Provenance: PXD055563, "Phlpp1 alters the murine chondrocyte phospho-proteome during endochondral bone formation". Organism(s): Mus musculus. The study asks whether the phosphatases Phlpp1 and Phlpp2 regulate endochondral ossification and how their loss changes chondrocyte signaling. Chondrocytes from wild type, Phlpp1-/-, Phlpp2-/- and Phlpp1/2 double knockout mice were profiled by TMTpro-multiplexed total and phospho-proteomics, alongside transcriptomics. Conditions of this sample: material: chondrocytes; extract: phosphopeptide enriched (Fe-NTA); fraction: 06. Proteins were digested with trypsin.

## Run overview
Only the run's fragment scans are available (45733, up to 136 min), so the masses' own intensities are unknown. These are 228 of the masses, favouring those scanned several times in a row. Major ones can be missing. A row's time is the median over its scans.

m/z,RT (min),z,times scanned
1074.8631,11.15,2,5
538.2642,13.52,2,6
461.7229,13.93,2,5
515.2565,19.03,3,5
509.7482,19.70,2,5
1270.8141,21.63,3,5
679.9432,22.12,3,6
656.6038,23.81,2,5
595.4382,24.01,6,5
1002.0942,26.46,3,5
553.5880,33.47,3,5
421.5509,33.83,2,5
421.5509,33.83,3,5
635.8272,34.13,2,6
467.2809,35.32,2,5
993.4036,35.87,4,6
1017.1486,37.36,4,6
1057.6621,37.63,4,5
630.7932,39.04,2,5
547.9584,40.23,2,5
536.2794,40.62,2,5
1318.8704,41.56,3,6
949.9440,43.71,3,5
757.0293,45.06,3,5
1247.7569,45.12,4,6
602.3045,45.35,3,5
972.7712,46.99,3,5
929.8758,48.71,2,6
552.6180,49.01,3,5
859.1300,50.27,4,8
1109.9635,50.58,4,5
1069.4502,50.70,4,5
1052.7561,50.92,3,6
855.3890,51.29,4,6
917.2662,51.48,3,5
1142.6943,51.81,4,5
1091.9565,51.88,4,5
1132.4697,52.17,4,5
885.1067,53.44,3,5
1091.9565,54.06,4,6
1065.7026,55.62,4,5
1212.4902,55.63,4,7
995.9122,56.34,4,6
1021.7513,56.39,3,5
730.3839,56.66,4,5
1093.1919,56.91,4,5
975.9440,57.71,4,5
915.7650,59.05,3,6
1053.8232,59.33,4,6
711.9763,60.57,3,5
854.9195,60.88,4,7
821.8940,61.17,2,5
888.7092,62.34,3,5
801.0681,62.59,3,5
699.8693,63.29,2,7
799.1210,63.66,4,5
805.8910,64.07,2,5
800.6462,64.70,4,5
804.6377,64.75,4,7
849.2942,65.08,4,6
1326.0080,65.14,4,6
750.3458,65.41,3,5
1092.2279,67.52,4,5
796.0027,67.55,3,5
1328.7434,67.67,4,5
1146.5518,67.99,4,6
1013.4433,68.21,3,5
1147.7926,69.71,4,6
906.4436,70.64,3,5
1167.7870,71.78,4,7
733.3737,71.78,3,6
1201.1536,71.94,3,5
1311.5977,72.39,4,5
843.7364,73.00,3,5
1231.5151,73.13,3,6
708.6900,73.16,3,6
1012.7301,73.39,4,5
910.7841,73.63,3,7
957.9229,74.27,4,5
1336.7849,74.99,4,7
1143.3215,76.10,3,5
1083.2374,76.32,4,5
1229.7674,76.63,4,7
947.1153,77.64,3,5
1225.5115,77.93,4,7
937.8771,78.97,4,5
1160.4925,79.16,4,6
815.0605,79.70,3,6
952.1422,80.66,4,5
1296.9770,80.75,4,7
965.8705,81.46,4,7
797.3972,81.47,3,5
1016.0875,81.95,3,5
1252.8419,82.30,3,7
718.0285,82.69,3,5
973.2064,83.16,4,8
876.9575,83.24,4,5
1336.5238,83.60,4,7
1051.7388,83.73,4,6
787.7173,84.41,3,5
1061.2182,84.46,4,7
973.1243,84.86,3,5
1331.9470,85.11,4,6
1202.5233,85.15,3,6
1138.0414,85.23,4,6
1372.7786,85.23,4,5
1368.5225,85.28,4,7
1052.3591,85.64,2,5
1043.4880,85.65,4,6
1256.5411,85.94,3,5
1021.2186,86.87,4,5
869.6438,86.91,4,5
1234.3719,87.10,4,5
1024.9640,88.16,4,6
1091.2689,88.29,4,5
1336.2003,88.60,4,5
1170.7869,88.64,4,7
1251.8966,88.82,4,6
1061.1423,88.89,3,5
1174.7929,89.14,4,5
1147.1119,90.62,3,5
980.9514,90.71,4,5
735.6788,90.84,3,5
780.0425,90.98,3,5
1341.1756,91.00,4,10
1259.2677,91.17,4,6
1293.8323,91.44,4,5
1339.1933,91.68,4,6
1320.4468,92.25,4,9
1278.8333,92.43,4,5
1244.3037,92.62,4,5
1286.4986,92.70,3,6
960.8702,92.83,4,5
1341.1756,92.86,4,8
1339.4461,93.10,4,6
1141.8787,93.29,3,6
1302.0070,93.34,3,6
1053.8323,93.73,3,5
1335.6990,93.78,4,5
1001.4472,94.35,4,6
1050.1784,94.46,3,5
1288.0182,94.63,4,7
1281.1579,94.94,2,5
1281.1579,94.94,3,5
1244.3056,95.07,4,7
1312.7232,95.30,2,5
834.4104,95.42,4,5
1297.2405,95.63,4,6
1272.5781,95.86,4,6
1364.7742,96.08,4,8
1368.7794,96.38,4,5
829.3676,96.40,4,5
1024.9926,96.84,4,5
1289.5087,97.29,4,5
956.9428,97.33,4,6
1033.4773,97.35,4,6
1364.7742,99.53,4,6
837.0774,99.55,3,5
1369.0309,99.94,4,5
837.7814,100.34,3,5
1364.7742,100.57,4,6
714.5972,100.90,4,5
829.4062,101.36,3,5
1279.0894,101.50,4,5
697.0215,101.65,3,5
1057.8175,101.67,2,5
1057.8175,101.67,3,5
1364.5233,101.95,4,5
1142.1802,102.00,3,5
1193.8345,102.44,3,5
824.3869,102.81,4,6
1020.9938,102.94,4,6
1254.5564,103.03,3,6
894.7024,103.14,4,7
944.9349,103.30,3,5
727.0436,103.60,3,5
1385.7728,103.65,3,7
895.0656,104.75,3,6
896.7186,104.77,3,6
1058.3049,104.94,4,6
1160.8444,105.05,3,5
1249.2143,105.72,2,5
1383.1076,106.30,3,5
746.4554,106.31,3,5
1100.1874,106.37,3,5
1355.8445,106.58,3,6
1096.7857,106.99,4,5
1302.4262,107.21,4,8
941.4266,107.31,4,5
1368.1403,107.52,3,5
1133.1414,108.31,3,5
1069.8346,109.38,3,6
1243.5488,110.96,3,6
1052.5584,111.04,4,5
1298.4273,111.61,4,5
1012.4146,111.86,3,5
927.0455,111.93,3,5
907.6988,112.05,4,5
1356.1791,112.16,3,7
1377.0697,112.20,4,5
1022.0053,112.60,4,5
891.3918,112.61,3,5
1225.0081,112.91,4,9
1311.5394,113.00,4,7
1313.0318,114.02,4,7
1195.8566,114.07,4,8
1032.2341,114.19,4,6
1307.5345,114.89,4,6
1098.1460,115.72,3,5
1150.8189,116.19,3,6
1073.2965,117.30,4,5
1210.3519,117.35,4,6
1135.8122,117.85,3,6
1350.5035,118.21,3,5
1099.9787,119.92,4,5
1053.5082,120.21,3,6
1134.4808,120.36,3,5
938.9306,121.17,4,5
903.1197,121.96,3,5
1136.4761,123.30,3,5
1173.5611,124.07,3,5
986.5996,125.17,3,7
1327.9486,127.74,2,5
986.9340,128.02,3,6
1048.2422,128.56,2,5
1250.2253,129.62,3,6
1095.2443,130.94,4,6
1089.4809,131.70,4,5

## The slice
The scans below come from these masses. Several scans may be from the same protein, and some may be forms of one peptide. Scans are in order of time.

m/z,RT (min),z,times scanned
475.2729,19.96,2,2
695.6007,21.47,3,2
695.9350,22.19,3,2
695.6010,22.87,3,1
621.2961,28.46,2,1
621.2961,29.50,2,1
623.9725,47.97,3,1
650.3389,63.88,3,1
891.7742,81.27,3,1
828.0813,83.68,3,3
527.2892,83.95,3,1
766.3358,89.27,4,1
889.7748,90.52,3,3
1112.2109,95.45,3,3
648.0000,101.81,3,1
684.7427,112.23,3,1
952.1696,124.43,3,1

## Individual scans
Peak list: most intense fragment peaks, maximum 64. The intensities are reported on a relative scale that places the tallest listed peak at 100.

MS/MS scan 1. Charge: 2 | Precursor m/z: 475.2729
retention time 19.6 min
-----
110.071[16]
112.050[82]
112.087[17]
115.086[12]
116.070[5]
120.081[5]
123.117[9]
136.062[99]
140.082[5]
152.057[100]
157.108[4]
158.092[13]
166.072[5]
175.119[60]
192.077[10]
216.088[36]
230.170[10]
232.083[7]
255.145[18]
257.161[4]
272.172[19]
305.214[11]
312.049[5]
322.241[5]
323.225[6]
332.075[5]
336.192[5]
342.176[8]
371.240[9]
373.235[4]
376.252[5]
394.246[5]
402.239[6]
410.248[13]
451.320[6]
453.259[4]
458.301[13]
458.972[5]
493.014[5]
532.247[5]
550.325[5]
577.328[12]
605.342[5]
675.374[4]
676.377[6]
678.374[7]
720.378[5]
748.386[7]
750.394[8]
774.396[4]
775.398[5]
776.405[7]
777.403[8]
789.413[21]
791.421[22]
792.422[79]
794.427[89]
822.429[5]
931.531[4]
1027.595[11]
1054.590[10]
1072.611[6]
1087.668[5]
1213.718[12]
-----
Peak annotations: 112.09 [R-NH3 immonium] | 157.11 [y1-H2O] | 158.09 [y1-NH3] | 175.12 [y1] | 255.15 [y2-NH3] | 272.17 [y2] | 305.21 [tag ion] | 376.25 [b1] | 678.37 [b5]
Potential peptides:
* [TMTpro]-AASSGPR (0.75)
* another sequence or form (0.25)
From: Chromodomain-helicase-DNA-binding protein 1 (Chd1, P40201), if the peptide is right

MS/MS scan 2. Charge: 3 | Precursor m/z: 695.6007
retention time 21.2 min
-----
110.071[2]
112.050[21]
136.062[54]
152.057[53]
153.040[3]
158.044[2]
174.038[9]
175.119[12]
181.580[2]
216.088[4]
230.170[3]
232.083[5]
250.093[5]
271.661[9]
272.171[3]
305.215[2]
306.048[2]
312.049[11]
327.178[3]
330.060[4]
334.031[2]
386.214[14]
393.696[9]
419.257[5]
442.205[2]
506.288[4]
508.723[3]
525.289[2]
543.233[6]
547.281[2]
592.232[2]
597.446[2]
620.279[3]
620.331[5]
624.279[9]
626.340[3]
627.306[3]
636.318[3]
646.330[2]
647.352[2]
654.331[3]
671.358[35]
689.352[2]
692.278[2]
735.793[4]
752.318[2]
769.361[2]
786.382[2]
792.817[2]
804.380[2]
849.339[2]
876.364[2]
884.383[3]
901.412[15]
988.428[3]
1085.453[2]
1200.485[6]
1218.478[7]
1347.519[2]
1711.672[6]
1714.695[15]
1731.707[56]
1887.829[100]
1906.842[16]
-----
Peak annotations: 175.12 [y1] | 271.66 [y4 2+] | 305.22 [tag ion] | 327.18 [y5-H2O 2+] | 386.21 [y3] | 393.70 [y6 2+] | 419.26 [b1] | 442.21 [y7-H2O 2+] | 506.29 [b2] | 508.72 [y8 2+] | 525.29 [y4-NH3] | 543.23 [y9-H3PO4 2+] | 620.33 [b3] | 654.33 [y5-NH3] | 671.36 [y5] | 689.35 [b4-H3PO4] | 769.36 [y6-NH3] | 786.38 [y6] | 804.38 [b5-H3PO4] | 884.38 [y7-NH3] | 901.41 [y7] | 1085.45 [y9-H3PO4] | 1200.49 [y10-H3PO4]
Potential peptides:
* [TMTpro]-NSNS[Phospho]DS[Phospho]DDDERPNR (0.99)
From: RNA polymerase-associated protein CTR9 homolog (Ctr9, Q62018)

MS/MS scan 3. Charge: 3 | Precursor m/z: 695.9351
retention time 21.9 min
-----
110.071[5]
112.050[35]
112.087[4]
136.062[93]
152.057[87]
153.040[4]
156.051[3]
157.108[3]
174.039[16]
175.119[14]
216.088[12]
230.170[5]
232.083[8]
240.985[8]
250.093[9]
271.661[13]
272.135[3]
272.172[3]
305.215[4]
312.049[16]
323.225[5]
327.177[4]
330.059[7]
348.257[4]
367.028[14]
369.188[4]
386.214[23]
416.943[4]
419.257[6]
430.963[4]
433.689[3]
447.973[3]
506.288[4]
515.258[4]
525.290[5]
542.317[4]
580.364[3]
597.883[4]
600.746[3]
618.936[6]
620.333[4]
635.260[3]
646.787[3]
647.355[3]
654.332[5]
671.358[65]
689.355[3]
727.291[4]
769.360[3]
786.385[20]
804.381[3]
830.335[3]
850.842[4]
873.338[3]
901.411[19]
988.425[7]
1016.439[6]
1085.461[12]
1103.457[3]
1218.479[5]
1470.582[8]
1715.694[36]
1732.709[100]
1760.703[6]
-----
Peak annotations: 112.09 [R-NH3 immonium] | 157.11 [y1-H2O] | 175.12 [y1] | 271.66 [y4 2+] | 272.14 [y2-NH3] | 305.22 [tag ion] | 327.18 [y5-H2O 2+] | 369.19 [y3-NH3] | 386.21 [y3] | 419.26 [b1] | 506.29 [b2] | 525.29 [y4-NH3] | 542.32 [y4] | 600.75 [y10-H3PO4 2+] | 620.33 [b3] | 654.33 [y5-NH3] | 671.36 [y5] | 689.36 [b4-H3PO4] | 769.36 [y6-NH3] | 786.39 [y6] | 804.38 [b5-H3PO4] | 901.41 [y7] | 1016.44 [y8] | 1085.46 [y9-H3PO4]
Potential peptides:
* [TMTpro]-NSNS[Phospho]DS[Phospho]DDDERPNR isolated at M+1 (0.99)
From: RNA polymerase-associated protein CTR9 homolog (Ctr9, Q62018)

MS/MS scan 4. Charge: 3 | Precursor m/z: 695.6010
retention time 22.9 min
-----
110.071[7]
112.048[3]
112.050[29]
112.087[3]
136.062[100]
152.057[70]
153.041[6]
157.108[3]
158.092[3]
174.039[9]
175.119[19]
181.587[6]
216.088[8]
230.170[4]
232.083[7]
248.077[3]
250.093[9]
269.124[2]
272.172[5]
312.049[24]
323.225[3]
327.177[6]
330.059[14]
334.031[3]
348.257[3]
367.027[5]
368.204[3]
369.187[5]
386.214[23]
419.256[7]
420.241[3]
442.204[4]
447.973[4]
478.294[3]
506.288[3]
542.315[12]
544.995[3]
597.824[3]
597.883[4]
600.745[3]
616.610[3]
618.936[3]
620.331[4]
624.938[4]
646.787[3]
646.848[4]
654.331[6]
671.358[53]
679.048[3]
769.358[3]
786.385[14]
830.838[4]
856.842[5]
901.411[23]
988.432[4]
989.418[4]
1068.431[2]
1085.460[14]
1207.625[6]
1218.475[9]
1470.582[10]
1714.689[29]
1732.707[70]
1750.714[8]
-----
Same precursor as scan 2, but 2 min later. Recurring here: that scan's b1, b2, b3, y1, y3, y5, y6 and y7.
Peak annotations: 112.09 [R-NH3 immonium] | 157.11 [y1-H2O] | 158.09 [y1-NH3] | 175.12 [y1] | 327.18 [y5-H2O 2+] | 368.20 [y3-H2O] | 369.19 [y3-NH3] | 386.21 [y3] | 419.26 [b1] | 442.20 [y7-H2O 2+] | 478.29 [a2] | 506.29 [b2] | 542.32 [y4] | 600.75 [y10-H3PO4 2+] | 620.33 [b3] | 654.33 [y5-NH3] | 671.36 [y5] | 769.36 [y6-NH3] | 786.39 [y6] | 901.41 [y7] | 1085.46 [y9-H3PO4]
Potential peptides:
* [TMTpro]-NSNS[Phospho]DS[Phospho]DDDERPNR (0.99)
From: RNA polymerase-associated protein CTR9 homolog (Ctr9, Q62018)

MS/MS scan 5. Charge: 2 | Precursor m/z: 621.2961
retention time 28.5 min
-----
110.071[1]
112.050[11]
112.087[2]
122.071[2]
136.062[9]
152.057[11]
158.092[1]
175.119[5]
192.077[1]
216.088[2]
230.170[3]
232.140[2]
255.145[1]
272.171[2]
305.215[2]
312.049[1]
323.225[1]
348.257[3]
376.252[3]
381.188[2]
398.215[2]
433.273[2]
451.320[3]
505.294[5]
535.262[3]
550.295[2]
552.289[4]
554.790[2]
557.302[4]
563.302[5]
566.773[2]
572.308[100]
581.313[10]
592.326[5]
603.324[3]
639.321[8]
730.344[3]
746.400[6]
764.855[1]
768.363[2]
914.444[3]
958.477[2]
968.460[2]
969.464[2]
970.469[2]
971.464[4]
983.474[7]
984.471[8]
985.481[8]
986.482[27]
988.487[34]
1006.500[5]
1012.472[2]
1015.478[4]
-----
Peak annotations: 112.09 [R-NH3 immonium] | 158.09 [y1-NH3] | 175.12 [y1] | 305.22 [tag ion] | 348.26 [a1] | 376.25 [b1] | 398.22 [y4-H3PO4] | 505.29 [b2] | 552.29 [y6-H3PO4] | 572.31 [precursor-H3PO4 2+] | 592.33 [b3] | 639.32 [y7-H3PO4] | 746.40 [b5] | 768.36 [y8-H3PO4]
Potential peptides:
* [TMTpro]-AESPGPGS[Phospho]R (0.99)
From: E3 ubiquitin-protein ligase MYCBP2 (Mycbp2, Q7TPH6)

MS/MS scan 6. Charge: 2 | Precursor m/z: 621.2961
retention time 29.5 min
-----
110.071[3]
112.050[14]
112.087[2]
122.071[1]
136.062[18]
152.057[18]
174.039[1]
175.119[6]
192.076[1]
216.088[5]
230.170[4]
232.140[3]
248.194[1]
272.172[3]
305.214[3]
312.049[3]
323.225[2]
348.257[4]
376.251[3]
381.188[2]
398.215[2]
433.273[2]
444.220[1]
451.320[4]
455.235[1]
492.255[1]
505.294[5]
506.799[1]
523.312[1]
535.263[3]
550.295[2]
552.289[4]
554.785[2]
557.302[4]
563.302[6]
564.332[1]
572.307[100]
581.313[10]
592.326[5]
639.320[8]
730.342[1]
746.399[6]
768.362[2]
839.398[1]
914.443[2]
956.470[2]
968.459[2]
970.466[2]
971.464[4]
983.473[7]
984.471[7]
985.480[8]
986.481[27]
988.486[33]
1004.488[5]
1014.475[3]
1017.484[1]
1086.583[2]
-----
Same precursor as scan 5. Recurring here: scan 5's b1, b2, b3, b5 and y1.
Peak annotations: 112.09 [R-NH3 immonium] | 175.12 [y1] | 305.21 [tag ion] | 348.26 [a1] | 376.25 [b1] | 398.22 [y4-H3PO4] | 455.24 [y5-H3PO4] | 505.29 [b2] | 552.29 [y6-H3PO4] | 564.33 [a3] | 572.31 [precursor-H3PO4 2+] | 592.33 [b3] | 639.32 [y7-H3PO4] | 746.40 [b5] | 768.36 [y8-H3PO4]
Potential peptides:
* [TMTpro]-AESPGPGS[Phospho]R (0.99)
From: E3 ubiquitin-protein ligase MYCBP2 (Mycbp2, Q7TPH6)

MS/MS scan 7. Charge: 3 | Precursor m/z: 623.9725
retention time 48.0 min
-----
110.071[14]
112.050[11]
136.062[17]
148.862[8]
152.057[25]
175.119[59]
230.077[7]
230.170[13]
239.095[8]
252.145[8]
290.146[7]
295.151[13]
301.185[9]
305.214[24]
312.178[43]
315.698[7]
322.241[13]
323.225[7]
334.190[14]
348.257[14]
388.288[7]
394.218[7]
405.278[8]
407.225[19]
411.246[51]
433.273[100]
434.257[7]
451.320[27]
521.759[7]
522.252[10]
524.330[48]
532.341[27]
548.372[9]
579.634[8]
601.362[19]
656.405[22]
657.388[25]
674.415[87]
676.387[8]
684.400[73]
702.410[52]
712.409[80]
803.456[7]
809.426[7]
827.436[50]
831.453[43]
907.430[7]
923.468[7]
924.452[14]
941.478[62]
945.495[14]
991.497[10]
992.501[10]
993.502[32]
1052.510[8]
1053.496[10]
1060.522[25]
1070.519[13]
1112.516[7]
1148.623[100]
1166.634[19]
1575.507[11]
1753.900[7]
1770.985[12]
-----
Peak annotations: 110.07 [H immonium] | 175.12 [y1] | 230.08 [internal ND] | 295.15 [y2-NH3] | 305.21 [tag ion] | 312.18 [y2] | 394.22 [y3-NH3] | 405.28 [a1] | 411.25 [y3] | 433.27 [b1] | 524.33 [y4] | 532.34 [b2] | 601.36 [b3-H3PO4] | 702.41 [b4-H3PO4] | 712.41 [y6] | 809.43 [y7-H2O] | 827.44 [y7] | 831.45 [b5-H3PO4] | 923.47 [y8-H2O] | 924.45 [y8-NH3] | 941.48 [y8] | 945.50 [b6-H3PO4] | 1052.51 [y9-H2O] | 1053.50 [y9-NH3] | 1060.52 [b7-H3PO4] | 1070.52 [y9]
Potential peptides:
* [TMTpro]-QVS[Phospho]TENDSTLVHR (0.95)
From: E3 ubiquitin-protein ligase MYCBP2 (Mycbp2, Q7TPH6)

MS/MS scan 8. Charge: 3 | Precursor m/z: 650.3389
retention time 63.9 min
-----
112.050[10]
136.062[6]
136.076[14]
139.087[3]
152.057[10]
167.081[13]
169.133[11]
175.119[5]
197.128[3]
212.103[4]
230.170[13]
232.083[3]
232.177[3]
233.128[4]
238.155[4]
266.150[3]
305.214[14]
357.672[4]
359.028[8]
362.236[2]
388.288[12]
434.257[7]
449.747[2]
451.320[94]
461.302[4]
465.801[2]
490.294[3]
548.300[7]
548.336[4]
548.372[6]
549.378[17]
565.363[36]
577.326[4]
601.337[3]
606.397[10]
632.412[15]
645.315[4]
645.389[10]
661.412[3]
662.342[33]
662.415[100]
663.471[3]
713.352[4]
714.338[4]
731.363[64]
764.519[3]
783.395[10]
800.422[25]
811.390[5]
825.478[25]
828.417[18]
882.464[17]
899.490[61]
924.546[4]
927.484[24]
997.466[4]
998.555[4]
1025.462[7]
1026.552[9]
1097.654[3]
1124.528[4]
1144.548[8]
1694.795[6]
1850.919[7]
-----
Peak annotations: 136.08 [Y immonium] | 169.13 [internal PV-CO] | 197.13 [internal PV] | 212.10 [internal PN] | 305.21 [tag ion] | 434.26 [b1] | 451.32 [y1] | 548.30 [b2] | 548.34 [y2-NH3] | 565.36 [y2] | 645.32 [b3-NH3] | 645.39 [y3-NH3] | 662.34 [b3] | 662.42 [y3] | 731.36 [b4-H3PO4] | 825.48 [y4] | 828.42 [b5-H3PO4] | 924.55 [y5] | 927.48 [b6-H3PO4] | 997.47 [a6] | 1025.46 [b6] | 1026.55 [b7-H3PO4] | 1124.53 [b7]
Potential peptides:
* [TMTpro]-ENNS[Phospho]PVVYPNK[TMTpro] (0.99)
From: Centromere protein C (Cenpc, P49452)

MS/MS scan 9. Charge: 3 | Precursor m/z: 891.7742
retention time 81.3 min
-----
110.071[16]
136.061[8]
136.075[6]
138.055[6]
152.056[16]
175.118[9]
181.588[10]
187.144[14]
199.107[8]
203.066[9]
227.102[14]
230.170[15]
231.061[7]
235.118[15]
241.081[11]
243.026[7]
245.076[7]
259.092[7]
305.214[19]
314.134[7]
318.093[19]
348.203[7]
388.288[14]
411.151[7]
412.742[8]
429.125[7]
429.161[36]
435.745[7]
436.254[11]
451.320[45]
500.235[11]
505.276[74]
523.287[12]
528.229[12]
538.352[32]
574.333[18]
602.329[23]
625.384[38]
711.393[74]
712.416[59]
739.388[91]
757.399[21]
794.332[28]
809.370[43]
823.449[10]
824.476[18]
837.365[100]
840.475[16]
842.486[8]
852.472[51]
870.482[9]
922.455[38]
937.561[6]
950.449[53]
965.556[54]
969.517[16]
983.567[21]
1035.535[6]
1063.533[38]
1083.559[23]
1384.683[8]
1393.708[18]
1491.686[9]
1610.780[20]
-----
Peak annotations: 110.07 [H immonium] | 199.11 [internal PE-CO] | 203.07 [internal SD] | 227.10 [internal PE] | 235.12 [internal PH] | 305.21 [tag ion] | 314.13 [internal PES] | 348.20 [internal PHL] | 429.16 [internal PESD] | 436.25 [b1] | 451.32 [y1] | 505.28 [b2-H3PO4] | 528.23 [internal PESDV] | 538.35 [y2] | 602.33 [b3-H3PO4] | 625.38 [y3] | 712.42 [y4] | 739.39 [b4-H3PO4] | 809.37 [a4] | 823.45 [y5-NH3] | 837.37 [b4] | 840.48 [y5] | 852.47 [b5-H3PO4] | 922.46 [a5] | 950.45 [b5] | 965.56 [b6-H3PO4] | 969.52 [y6] | 1035.54 [a6] | 1063.53 [b6] | 1083.56 [y7] | 1384.68 [y10] | 1393.71 [b10-H3PO4] | 1491.69 [b10] | 1610.78 [y12]
Potential peptides:
* [TMTpro]-MS[Phospho]PHLLPESDVNEQSSSK[TMTpro] (0.99)
From: Processing of 1, ribonuclease P/MRP family, (S. cerevisiae) (Pop1, Q8K205)

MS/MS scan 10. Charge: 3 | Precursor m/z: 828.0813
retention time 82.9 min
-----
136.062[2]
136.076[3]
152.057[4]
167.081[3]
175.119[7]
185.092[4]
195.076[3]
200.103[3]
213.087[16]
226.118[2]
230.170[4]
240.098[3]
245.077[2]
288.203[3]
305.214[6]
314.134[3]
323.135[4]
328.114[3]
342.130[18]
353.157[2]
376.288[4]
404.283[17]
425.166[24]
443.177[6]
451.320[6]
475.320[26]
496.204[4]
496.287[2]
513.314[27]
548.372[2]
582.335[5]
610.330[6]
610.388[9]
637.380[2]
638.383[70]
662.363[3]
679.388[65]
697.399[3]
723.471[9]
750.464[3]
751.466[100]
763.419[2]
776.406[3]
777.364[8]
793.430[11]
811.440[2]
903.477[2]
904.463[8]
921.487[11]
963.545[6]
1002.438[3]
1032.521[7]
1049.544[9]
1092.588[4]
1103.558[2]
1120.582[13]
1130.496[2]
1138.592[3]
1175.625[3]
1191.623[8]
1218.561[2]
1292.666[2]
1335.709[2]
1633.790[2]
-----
Peak annotations: 136.08 [Y immonium] | 175.12 [y1] | 185.09 [internal PD-CO] | 200.10 [internal AQ] | 213.09 [internal PD] | 226.12 [internal PQ] | 245.08 [internal DE] | 288.20 [y2] | 305.21 [tag ion] | 342.13 [internal PDE] | 376.29 [a1] | 404.28 [b1] | 443.18 [internal PDET] | 475.32 [b2] | 496.29 [y4-NH3] | 513.31 [y4] | 582.34 [y5-H3PO4] | 610.39 [a3] | 638.38 [b3] | 679.39 [y6-H3PO4] | 723.47 [a4] | 751.47 [b4] | 777.36 [y6] | 793.43 [y7-H3PO4] | 921.49 [y8-H3PO4] | 963.55 [b6] | 1002.44 [y8-NH3] | 1049.54 [y9-H3PO4] | 1092.59 [b7] | 1120.58 [y10-H3PO4] | 1130.50 [y9-NH3] | 1175.63 [b8-H2O] | 1191.62 [y11-H3PO4] | 1218.56 [y10] | 1292.67 [y12-H3PO4] | 1335.71 [b10] | 1633.79 [y15-H3PO4]
Potential peptides:
* [TMTpro]-VAYIPDETAAQQNPS[Phospho]PQLR (0.99)
From: Insulin-like growth factor 2 mRNA-binding protein 3 (Igf2bp3, Q9CPN8)

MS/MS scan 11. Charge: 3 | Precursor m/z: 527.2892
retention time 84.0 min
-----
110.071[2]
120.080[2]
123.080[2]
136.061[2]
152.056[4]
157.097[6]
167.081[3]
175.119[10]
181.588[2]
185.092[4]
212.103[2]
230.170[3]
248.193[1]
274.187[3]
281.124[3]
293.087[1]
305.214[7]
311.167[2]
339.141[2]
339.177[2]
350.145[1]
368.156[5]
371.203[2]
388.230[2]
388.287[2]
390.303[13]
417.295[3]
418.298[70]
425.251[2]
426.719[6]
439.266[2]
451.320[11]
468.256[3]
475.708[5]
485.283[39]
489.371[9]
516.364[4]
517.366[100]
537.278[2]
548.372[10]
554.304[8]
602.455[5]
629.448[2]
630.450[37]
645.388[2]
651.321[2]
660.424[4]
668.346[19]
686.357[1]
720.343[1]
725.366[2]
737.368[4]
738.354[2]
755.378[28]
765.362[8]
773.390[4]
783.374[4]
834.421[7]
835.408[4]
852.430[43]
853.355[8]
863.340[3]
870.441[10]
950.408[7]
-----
Peak annotations: 157.10 [internal PS-CO] | 167.08 [internal PS-H2O] | 175.12 [y1] | 185.09 [internal PS] | 212.10 [internal PN] | 274.19 [y2] | 305.21 [tag ion] | 371.20 [y3-NH3] | 388.23 [y3] | 390.30 [a1] | 418.30 [b1] | 426.72 [y8-H3PO4 2+] | 468.26 [y4-NH3] | 475.71 [y8 2+] | 485.28 [y4] | 489.37 [a2] | 517.37 [b2] | 554.30 [y5-H3PO4] | 602.46 [a3] | 630.45 [b3] | 668.35 [y6-H3PO4] | 755.38 [y7-H3PO4] | 852.43 [y8-H3PO4] | 853.36 [y7] | 950.41 [y8]
Potential peptides:
* [TMTpro]-LVLPSNS[Phospho]PNVR (0.98)
From: Centromere protein C (Cenpc, P49452)

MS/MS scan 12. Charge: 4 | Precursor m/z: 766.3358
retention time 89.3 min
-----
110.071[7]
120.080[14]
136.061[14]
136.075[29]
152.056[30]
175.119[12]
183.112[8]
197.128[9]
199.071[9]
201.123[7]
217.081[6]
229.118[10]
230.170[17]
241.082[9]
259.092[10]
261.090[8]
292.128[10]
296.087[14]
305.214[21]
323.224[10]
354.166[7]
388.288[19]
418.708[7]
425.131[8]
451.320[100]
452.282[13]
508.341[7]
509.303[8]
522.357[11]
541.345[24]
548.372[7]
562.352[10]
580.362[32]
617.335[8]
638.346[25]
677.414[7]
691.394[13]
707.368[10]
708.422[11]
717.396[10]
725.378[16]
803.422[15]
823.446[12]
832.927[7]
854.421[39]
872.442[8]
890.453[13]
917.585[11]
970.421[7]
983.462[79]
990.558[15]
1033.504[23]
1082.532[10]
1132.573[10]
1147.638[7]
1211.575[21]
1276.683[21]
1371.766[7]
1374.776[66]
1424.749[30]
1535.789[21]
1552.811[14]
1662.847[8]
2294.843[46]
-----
Peak annotations: 120.08 [F immonium] | 305.21 [tag ion] | 451.32 [y1] | 452.28 [b1] | 509.30 [b2] | 562.35 [y2-H2O] | 580.36 [y2] | 638.35 [b3] | 691.39 [y3-NH3] | 707.37 [b4-H2O] | 708.42 [y3] | 725.38 [b4] | 823.45 [y4] | 854.42 [b5] | 983.46 [b6] | 1082.53 [b7] | 1211.58 [b8]
Potential peptides:
* [TMTpro]-FGESEEVEMEVES[Phospho]DEEDQEK[TMTpro] (0.99)
From: Splicing factor 3A subunit 1 (Sf3a1, Q8K4Z5)

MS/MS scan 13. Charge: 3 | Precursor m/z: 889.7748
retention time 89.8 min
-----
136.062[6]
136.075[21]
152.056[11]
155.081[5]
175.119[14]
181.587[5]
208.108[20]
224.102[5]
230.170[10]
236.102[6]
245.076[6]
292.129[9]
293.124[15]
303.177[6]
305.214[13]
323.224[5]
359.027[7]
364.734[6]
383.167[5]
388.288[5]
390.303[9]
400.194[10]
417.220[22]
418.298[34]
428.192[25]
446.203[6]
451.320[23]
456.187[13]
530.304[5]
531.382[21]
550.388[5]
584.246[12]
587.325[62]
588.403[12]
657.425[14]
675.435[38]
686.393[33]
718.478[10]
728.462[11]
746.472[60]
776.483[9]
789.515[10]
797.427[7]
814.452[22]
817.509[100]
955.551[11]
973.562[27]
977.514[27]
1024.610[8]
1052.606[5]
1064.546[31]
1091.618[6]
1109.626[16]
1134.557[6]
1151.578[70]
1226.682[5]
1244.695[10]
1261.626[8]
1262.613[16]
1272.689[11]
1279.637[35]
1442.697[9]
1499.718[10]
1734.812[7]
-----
Peak annotations: 136.08 [Y immonium] | 155.08 [internal PG] | 175.12 [y1] | 292.13 [internal YQ] | 303.18 [y2] | 305.21 [tag ion] | 390.30 [a1] | 400.19 [y3-NH3] | 417.22 [y3] | 418.30 [b1] | 446.20 [internal PGYQ] | 530.30 [y4] | 531.38 [b2] | 587.33 [y5] | 588.40 [b3] | 657.43 [b4-H2O] | 675.44 [b4] | 686.39 [y6] | 718.48 [a5] | 728.46 [b5-H2O] | 746.47 [b5] | 789.52 [a6] | 797.43 [y7-NH3] | 814.45 [y7] | 817.51 [b6] | 973.56 [b8-H3PO4] | 977.51 [y8] | 1064.55 [y9] | 1134.56 [y10-NH3] | 1151.58 [y10] | 1261.63 [y11-H2O] | 1262.61 [y11-NH3] | 1279.64 [y11] | 1442.70 [y12] | 1499.72 [y13]
Potential peptides:
* [TMTpro]-LLGSAASS[Phospho]PGYQSSYQVGINQR (0.80)
* [TMTpro]-LLGSAAS[Phospho]SPGYQSSYQVGINQR (0.20)
Too few site-determining ions to place the modification firmly.
From: CTTNBP2 N-terminal-like protein (Cttnbp2nl, Q99LJ0)

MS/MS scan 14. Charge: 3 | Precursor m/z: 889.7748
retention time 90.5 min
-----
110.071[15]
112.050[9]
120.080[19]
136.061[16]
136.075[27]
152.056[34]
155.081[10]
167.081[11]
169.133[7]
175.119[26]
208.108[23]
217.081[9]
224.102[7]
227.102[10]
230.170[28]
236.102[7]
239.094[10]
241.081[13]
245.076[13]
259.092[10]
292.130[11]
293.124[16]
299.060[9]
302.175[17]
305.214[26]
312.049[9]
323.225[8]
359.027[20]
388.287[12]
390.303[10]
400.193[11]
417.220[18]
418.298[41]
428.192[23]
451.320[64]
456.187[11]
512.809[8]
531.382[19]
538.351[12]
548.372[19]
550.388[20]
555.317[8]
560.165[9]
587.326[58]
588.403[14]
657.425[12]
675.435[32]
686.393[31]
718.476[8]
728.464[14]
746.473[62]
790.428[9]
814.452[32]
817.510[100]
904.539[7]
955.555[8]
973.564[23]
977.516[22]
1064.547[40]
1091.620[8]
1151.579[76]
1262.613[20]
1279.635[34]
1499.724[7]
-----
Peak annotations: 136.08 [Y immonium] | 155.08 [internal PG] | 175.12 [y1] | 292.13 [internal YQ] | 305.21 [tag ion] | 390.30 [a1] | 400.19 [y3-NH3] | 417.22 [y3] | 418.30 [b1] | 531.38 [b2] | 587.33 [y5] | 588.40 [b3] | 657.43 [b4-H2O] | 675.44 [b4] | 686.39 [y6] | 718.48 [a5] | 728.46 [b5-H2O] | 746.47 [b5] | 814.45 [y7] | 817.51 [b6] | 904.54 [b7] | 973.56 [b8-H3PO4] | 977.52 [y8] | 1064.55 [y9] | 1151.58 [y10] | 1262.61 [y11-NH3] | 1279.64 [y11] | 1499.72 [y13]
Potential peptides:
* [TMTpro]-LLGSAASS[Phospho]PGYQSSYQVGINQR (0.98)
From: CTTNBP2 N-terminal-like protein (Cttnbp2nl, Q99LJ0)

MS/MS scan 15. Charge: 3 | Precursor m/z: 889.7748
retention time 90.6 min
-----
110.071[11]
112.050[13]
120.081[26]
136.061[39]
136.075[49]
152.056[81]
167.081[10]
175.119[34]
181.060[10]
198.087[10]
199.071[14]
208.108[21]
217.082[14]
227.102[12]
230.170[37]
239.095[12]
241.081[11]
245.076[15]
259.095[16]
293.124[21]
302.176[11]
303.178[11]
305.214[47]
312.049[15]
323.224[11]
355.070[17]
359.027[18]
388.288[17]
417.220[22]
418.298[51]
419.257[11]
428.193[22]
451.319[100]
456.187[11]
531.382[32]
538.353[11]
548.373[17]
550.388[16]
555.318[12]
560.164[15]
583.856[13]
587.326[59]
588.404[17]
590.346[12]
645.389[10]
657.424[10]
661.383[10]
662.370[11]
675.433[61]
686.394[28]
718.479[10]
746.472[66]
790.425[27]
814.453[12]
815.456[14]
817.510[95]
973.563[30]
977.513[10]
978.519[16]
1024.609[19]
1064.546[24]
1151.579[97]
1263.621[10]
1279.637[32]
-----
Same precursor as scan 14 and at about the same time. Shared peaks include that scan's y3, y5, y6, y7, y8, y9, y10 and y11.
Peak annotations: 136.08 [Y immonium] | 175.12 [y1] | 303.18 [y2] | 305.21 [tag ion] | 417.22 [y3] | 418.30 [b1] | 531.38 [b2] | 587.33 [y5] | 588.40 [b3] | 657.42 [b4-H2O] | 675.43 [b4] | 686.39 [y6] | 718.48 [a5] | 746.47 [b5] | 814.45 [y7] | 817.51 [b6] | 973.56 [b8-H3PO4] | 977.51 [y8] | 1064.55 [y9] | 1151.58 [y10] | 1279.64 [y11]
Potential peptides:
* [TMTpro]-LLGSAASS[Phospho]PGYQSSYQVGINQR (0.75)
* [TMTpro]-LLGSAAS[Phospho]SPGYQSSYQVGINQR (0.20)
Too few site-determining ions to place the modification firmly.
From: CTTNBP2 N-terminal-like protein (Cttnbp2nl, Q99LJ0)

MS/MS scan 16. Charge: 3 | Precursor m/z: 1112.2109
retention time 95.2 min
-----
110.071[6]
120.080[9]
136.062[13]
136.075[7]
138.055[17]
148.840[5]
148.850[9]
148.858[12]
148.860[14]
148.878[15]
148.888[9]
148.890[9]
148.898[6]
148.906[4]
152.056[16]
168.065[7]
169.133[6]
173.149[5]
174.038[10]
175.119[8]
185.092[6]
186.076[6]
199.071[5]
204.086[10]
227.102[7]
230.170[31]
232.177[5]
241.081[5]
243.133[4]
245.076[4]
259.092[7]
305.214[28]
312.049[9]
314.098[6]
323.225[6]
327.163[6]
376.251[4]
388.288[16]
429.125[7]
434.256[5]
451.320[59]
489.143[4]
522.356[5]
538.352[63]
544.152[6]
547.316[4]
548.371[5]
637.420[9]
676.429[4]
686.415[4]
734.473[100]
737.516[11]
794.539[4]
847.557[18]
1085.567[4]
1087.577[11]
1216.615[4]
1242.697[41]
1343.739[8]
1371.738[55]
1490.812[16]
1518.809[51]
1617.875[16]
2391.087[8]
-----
Peak annotations: 120.08 [F immonium] | 245.08 [internal DE] | 305.21 [tag ion] | 451.32 [y1] | 538.35 [y2] | 637.42 [y3] | 734.47 [y4] | 737.52 [b1] | 794.54 [b2] | 847.56 [y5] | 1242.70 [b6] | 1343.74 [a7] | 1371.74 [b7] | 1490.81 [a8] | 1518.81 [b8] | 1617.88 [b9]
Potential peptides:
* [TMTpro]-K[TMTpro]GGEFDEFVNDDT[Phospho]DDDLPVSK[TMTpro] (0.99)
From: RNA polymerase-associated protein CTR9 homolog (Ctr9, Q62018)

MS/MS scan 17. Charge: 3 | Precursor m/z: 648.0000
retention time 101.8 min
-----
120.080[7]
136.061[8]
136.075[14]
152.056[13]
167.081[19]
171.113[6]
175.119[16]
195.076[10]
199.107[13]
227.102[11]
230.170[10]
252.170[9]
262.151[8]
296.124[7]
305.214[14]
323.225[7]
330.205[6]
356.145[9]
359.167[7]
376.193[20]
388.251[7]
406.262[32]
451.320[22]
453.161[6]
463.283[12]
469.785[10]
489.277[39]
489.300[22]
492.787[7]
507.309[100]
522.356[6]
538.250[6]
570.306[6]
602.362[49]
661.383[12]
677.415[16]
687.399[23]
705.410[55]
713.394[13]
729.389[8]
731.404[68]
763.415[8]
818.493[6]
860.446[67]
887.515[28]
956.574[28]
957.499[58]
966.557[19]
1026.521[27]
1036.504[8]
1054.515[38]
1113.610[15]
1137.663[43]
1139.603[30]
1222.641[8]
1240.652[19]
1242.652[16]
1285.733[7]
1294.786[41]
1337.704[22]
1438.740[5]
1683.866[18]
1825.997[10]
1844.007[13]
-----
Peak annotations: 171.11 [internal TP-CO] | 175.12 [y1] | 199.11 [internal TP] | 227.10 [internal PE] | 262.15 [y2] | 305.21 [tag ion] | 356.15 [internal PEE] | 359.17 [y3-NH3] | 376.19 [y3] | 406.26 [b1] | 489.28 [y4] | 489.30 [b2-H2O] | 507.31 [b2] | 570.31 [y10-H3PO4 2+] | 602.36 [y5] | 677.42 [a4] | 687.40 [b4-H2O] | 705.41 [b4] | 713.39 [y6-H2O] | 731.40 [y6] | 818.49 [b5] | 860.45 [y7] | 887.52 [b6-H3PO4] | 957.50 [y8] | 1026.52 [y9-H3PO4] | 1113.61 [b8-H3PO4] | 1139.60 [y10-H3PO4] | 1240.65 [y11-H3PO4] | 1242.65 [b9-H3PO4] | 1337.70 [y12-H3PO4] | 1438.74 [y13-H3PO4]
Potential peptides:
* [TMTpro]-TTPTLS[Phospho]PEELLNSR (0.99)
From: Krueppel-like factor 4 (Klf4, Q60793)

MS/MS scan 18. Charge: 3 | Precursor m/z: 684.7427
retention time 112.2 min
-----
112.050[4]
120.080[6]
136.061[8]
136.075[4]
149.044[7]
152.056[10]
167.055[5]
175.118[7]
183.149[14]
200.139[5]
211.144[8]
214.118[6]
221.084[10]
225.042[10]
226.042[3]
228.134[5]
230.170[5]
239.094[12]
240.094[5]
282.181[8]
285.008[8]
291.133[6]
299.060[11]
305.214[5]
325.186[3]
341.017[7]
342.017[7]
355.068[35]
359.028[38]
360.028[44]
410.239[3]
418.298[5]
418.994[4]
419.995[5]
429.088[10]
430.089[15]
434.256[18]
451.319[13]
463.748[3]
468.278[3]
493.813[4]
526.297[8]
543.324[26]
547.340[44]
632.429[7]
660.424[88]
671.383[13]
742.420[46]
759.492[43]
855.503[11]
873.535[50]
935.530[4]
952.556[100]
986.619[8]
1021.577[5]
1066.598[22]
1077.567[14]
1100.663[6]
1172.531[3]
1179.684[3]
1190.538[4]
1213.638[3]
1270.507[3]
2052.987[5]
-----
Peak annotations: 175.12 [y1] | 183.15 [internal PI-CO] | 200.14 [internal NL-CO] | 211.14 [internal PI] | 214.12 [internal VN] | 228.13 [internal NL] | 282.18 [internal PIA] | 305.21 [tag ion] | 325.19 [internal LNP] | 410.24 [internal PIAQ] | 434.26 [b1] | 526.30 [y5-NH3] | 543.32 [y5] | 547.34 [b2] | 632.43 [a3] | 660.42 [b3] | 671.38 [y6] | 742.42 [y7] | 759.49 [b4] | 855.50 [y8] | 873.54 [b5] | 935.53 [y9-NH3] | 952.56 [y9] | 986.62 [b6] | 1066.60 [y10] | 1100.66 [b7] | 1179.68 [y11]
Potential peptides:
* [TMTpro]-ELLVNLNPIAQPLASR (0.99)
From: H/ACA ribonucleoprotein complex subunit 2 (Nhp2, Q9CRB2)

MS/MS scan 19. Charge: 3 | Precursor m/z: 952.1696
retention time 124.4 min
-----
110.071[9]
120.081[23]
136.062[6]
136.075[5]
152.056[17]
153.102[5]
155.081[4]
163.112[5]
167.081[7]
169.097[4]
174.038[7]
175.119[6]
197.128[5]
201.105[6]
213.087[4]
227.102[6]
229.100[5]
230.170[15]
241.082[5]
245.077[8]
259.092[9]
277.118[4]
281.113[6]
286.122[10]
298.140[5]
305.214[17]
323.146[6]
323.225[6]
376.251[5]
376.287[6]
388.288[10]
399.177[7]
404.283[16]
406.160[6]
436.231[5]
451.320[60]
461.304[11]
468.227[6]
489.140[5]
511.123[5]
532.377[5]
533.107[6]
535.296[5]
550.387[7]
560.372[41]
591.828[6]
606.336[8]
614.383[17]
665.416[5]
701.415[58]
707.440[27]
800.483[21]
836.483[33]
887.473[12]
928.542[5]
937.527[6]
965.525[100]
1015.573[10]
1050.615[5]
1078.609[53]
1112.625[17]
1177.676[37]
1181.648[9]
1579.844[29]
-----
Peak annotations: 120.08 [F immonium] | 136.08 [Y immonium] | 197.13 [internal VP] | 201.11 [internal PM-CO] | 229.10 [internal PM] | 241.08 [internal EE-H2O] | 259.09 [internal EE] | 277.12 [internal FE] | 286.12 [internal PMG] | 305.21 [tag ion] | 376.29 [a1] | 404.28 [b1] | 406.16 [internal FEE] | 451.32 [y1] | 461.30 [b2] | 532.38 [a3] | 560.37 [b3] | 614.38 [y2] | 701.42 [y3] | 707.44 [b4] | 800.48 [y4] | 836.48 [b5] | 928.54 [y5] | 937.53 [a6] | 965.53 [b6] | 1015.57 [y6] | 1050.62 [a7] | 1078.61 [b7] | 1112.63 [y7] | 1177.68 [b8] | 1181.65 [y8-H3PO4] | 1579.84 [y12-H3PO4]
Potential peptides:
* [TMTpro]-VGVFEEIVPMGIS[Phospho]PSQVSYK[TMTpro] (0.99)
From: Thiosulfate sulfurtransferase/rhodanese-like domain-containing protein 2 (Tstd2, Q3U269)

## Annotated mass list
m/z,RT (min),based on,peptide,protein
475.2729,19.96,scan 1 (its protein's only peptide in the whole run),[TMTpro]-AASSGPR (uncertain),"Chd1, if the peptide is right (rests on one peptide)"
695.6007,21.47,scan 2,[TMTpro]-NSNS[Phospho]DS[Phospho]DDDERPNR,Ctr9
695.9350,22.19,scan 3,[TMTpro]-NSNS[Phospho]DS[Phospho]DDDERPNR isolated at M+1,Ctr9
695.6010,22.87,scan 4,[TMTpro]-NSNS[Phospho]DS[Phospho]DDDERPNR,Ctr9
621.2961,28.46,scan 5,[TMTpro]-AESPGPGS[Phospho]R,Mycbp2
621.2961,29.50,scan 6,[TMTpro]-AESPGPGS[Phospho]R,Mycbp2
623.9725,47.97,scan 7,[TMTpro]-QVS[Phospho]TENDSTLVHR,Mycbp2
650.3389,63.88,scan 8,[TMTpro]-ENNS[Phospho]PVVYPNK[TMTpro],Cenpc
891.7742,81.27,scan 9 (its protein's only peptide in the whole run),[TMTpro]-MS[Phospho]PHLLPESDVNEQSSSK[TMTpro],Pop1 (rests on one peptide)
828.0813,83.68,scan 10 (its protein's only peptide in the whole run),[TMTpro]-VAYIPDETAAQQNPS[Phospho]PQLR,Igf2bp3 (rests on one peptide)
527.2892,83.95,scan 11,[TMTpro]-LVLPSNS[Phospho]PNVR,Cenpc
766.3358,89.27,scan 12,[TMTpro]-FGESEEVEMEVES[Phospho]DEEDQEK[TMTpro],Sf3a1
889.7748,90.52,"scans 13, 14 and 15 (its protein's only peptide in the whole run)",[TMTpro]-LLGSAASS[Phospho]PGYQSSYQVGINQR,Cttnbp2nl (rests on one peptide)
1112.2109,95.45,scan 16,[TMTpro]-K[TMTpro]GGEFDEFVNDDT[Phospho]DDDLPVSK[TMTpro],Ctr9
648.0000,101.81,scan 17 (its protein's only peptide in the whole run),[TMTpro]-TTPTLS[Phospho]PEELLNSR,Klf4 (rests on one peptide)
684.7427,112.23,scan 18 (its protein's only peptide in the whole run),[TMTpro]-ELLVNLNPIAQPLASR,Nhp2 (rests on one peptide)
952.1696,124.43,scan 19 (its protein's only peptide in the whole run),[TMTpro]-VGVFEEIVPMGIS[Phospho]PSQVSYK[TMTpro],Tstd2 (rests on one peptide)

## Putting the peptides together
- Scans 2, 3, 4 and 16: 2 peptides of RNA polymerase-associated protein CTR9 homolog (Ctr9, Q62018). These scans cover residues 913-933 and 1036-1049 of its 1173 residues.
- Scans 5, 6 and 7: 2 peptides of E3 ubiquitin-protein ligase MYCBP2 (Mycbp2, Q7TPH6). These scans cover residues 1619-1631 and 2882-2890 of its 4749 residues.
- Scans 8 and 11: 2 peptides of Centromere protein C (Cenpc, P49452). These scans cover residues 514-524 and 693-703 of its 906 residues.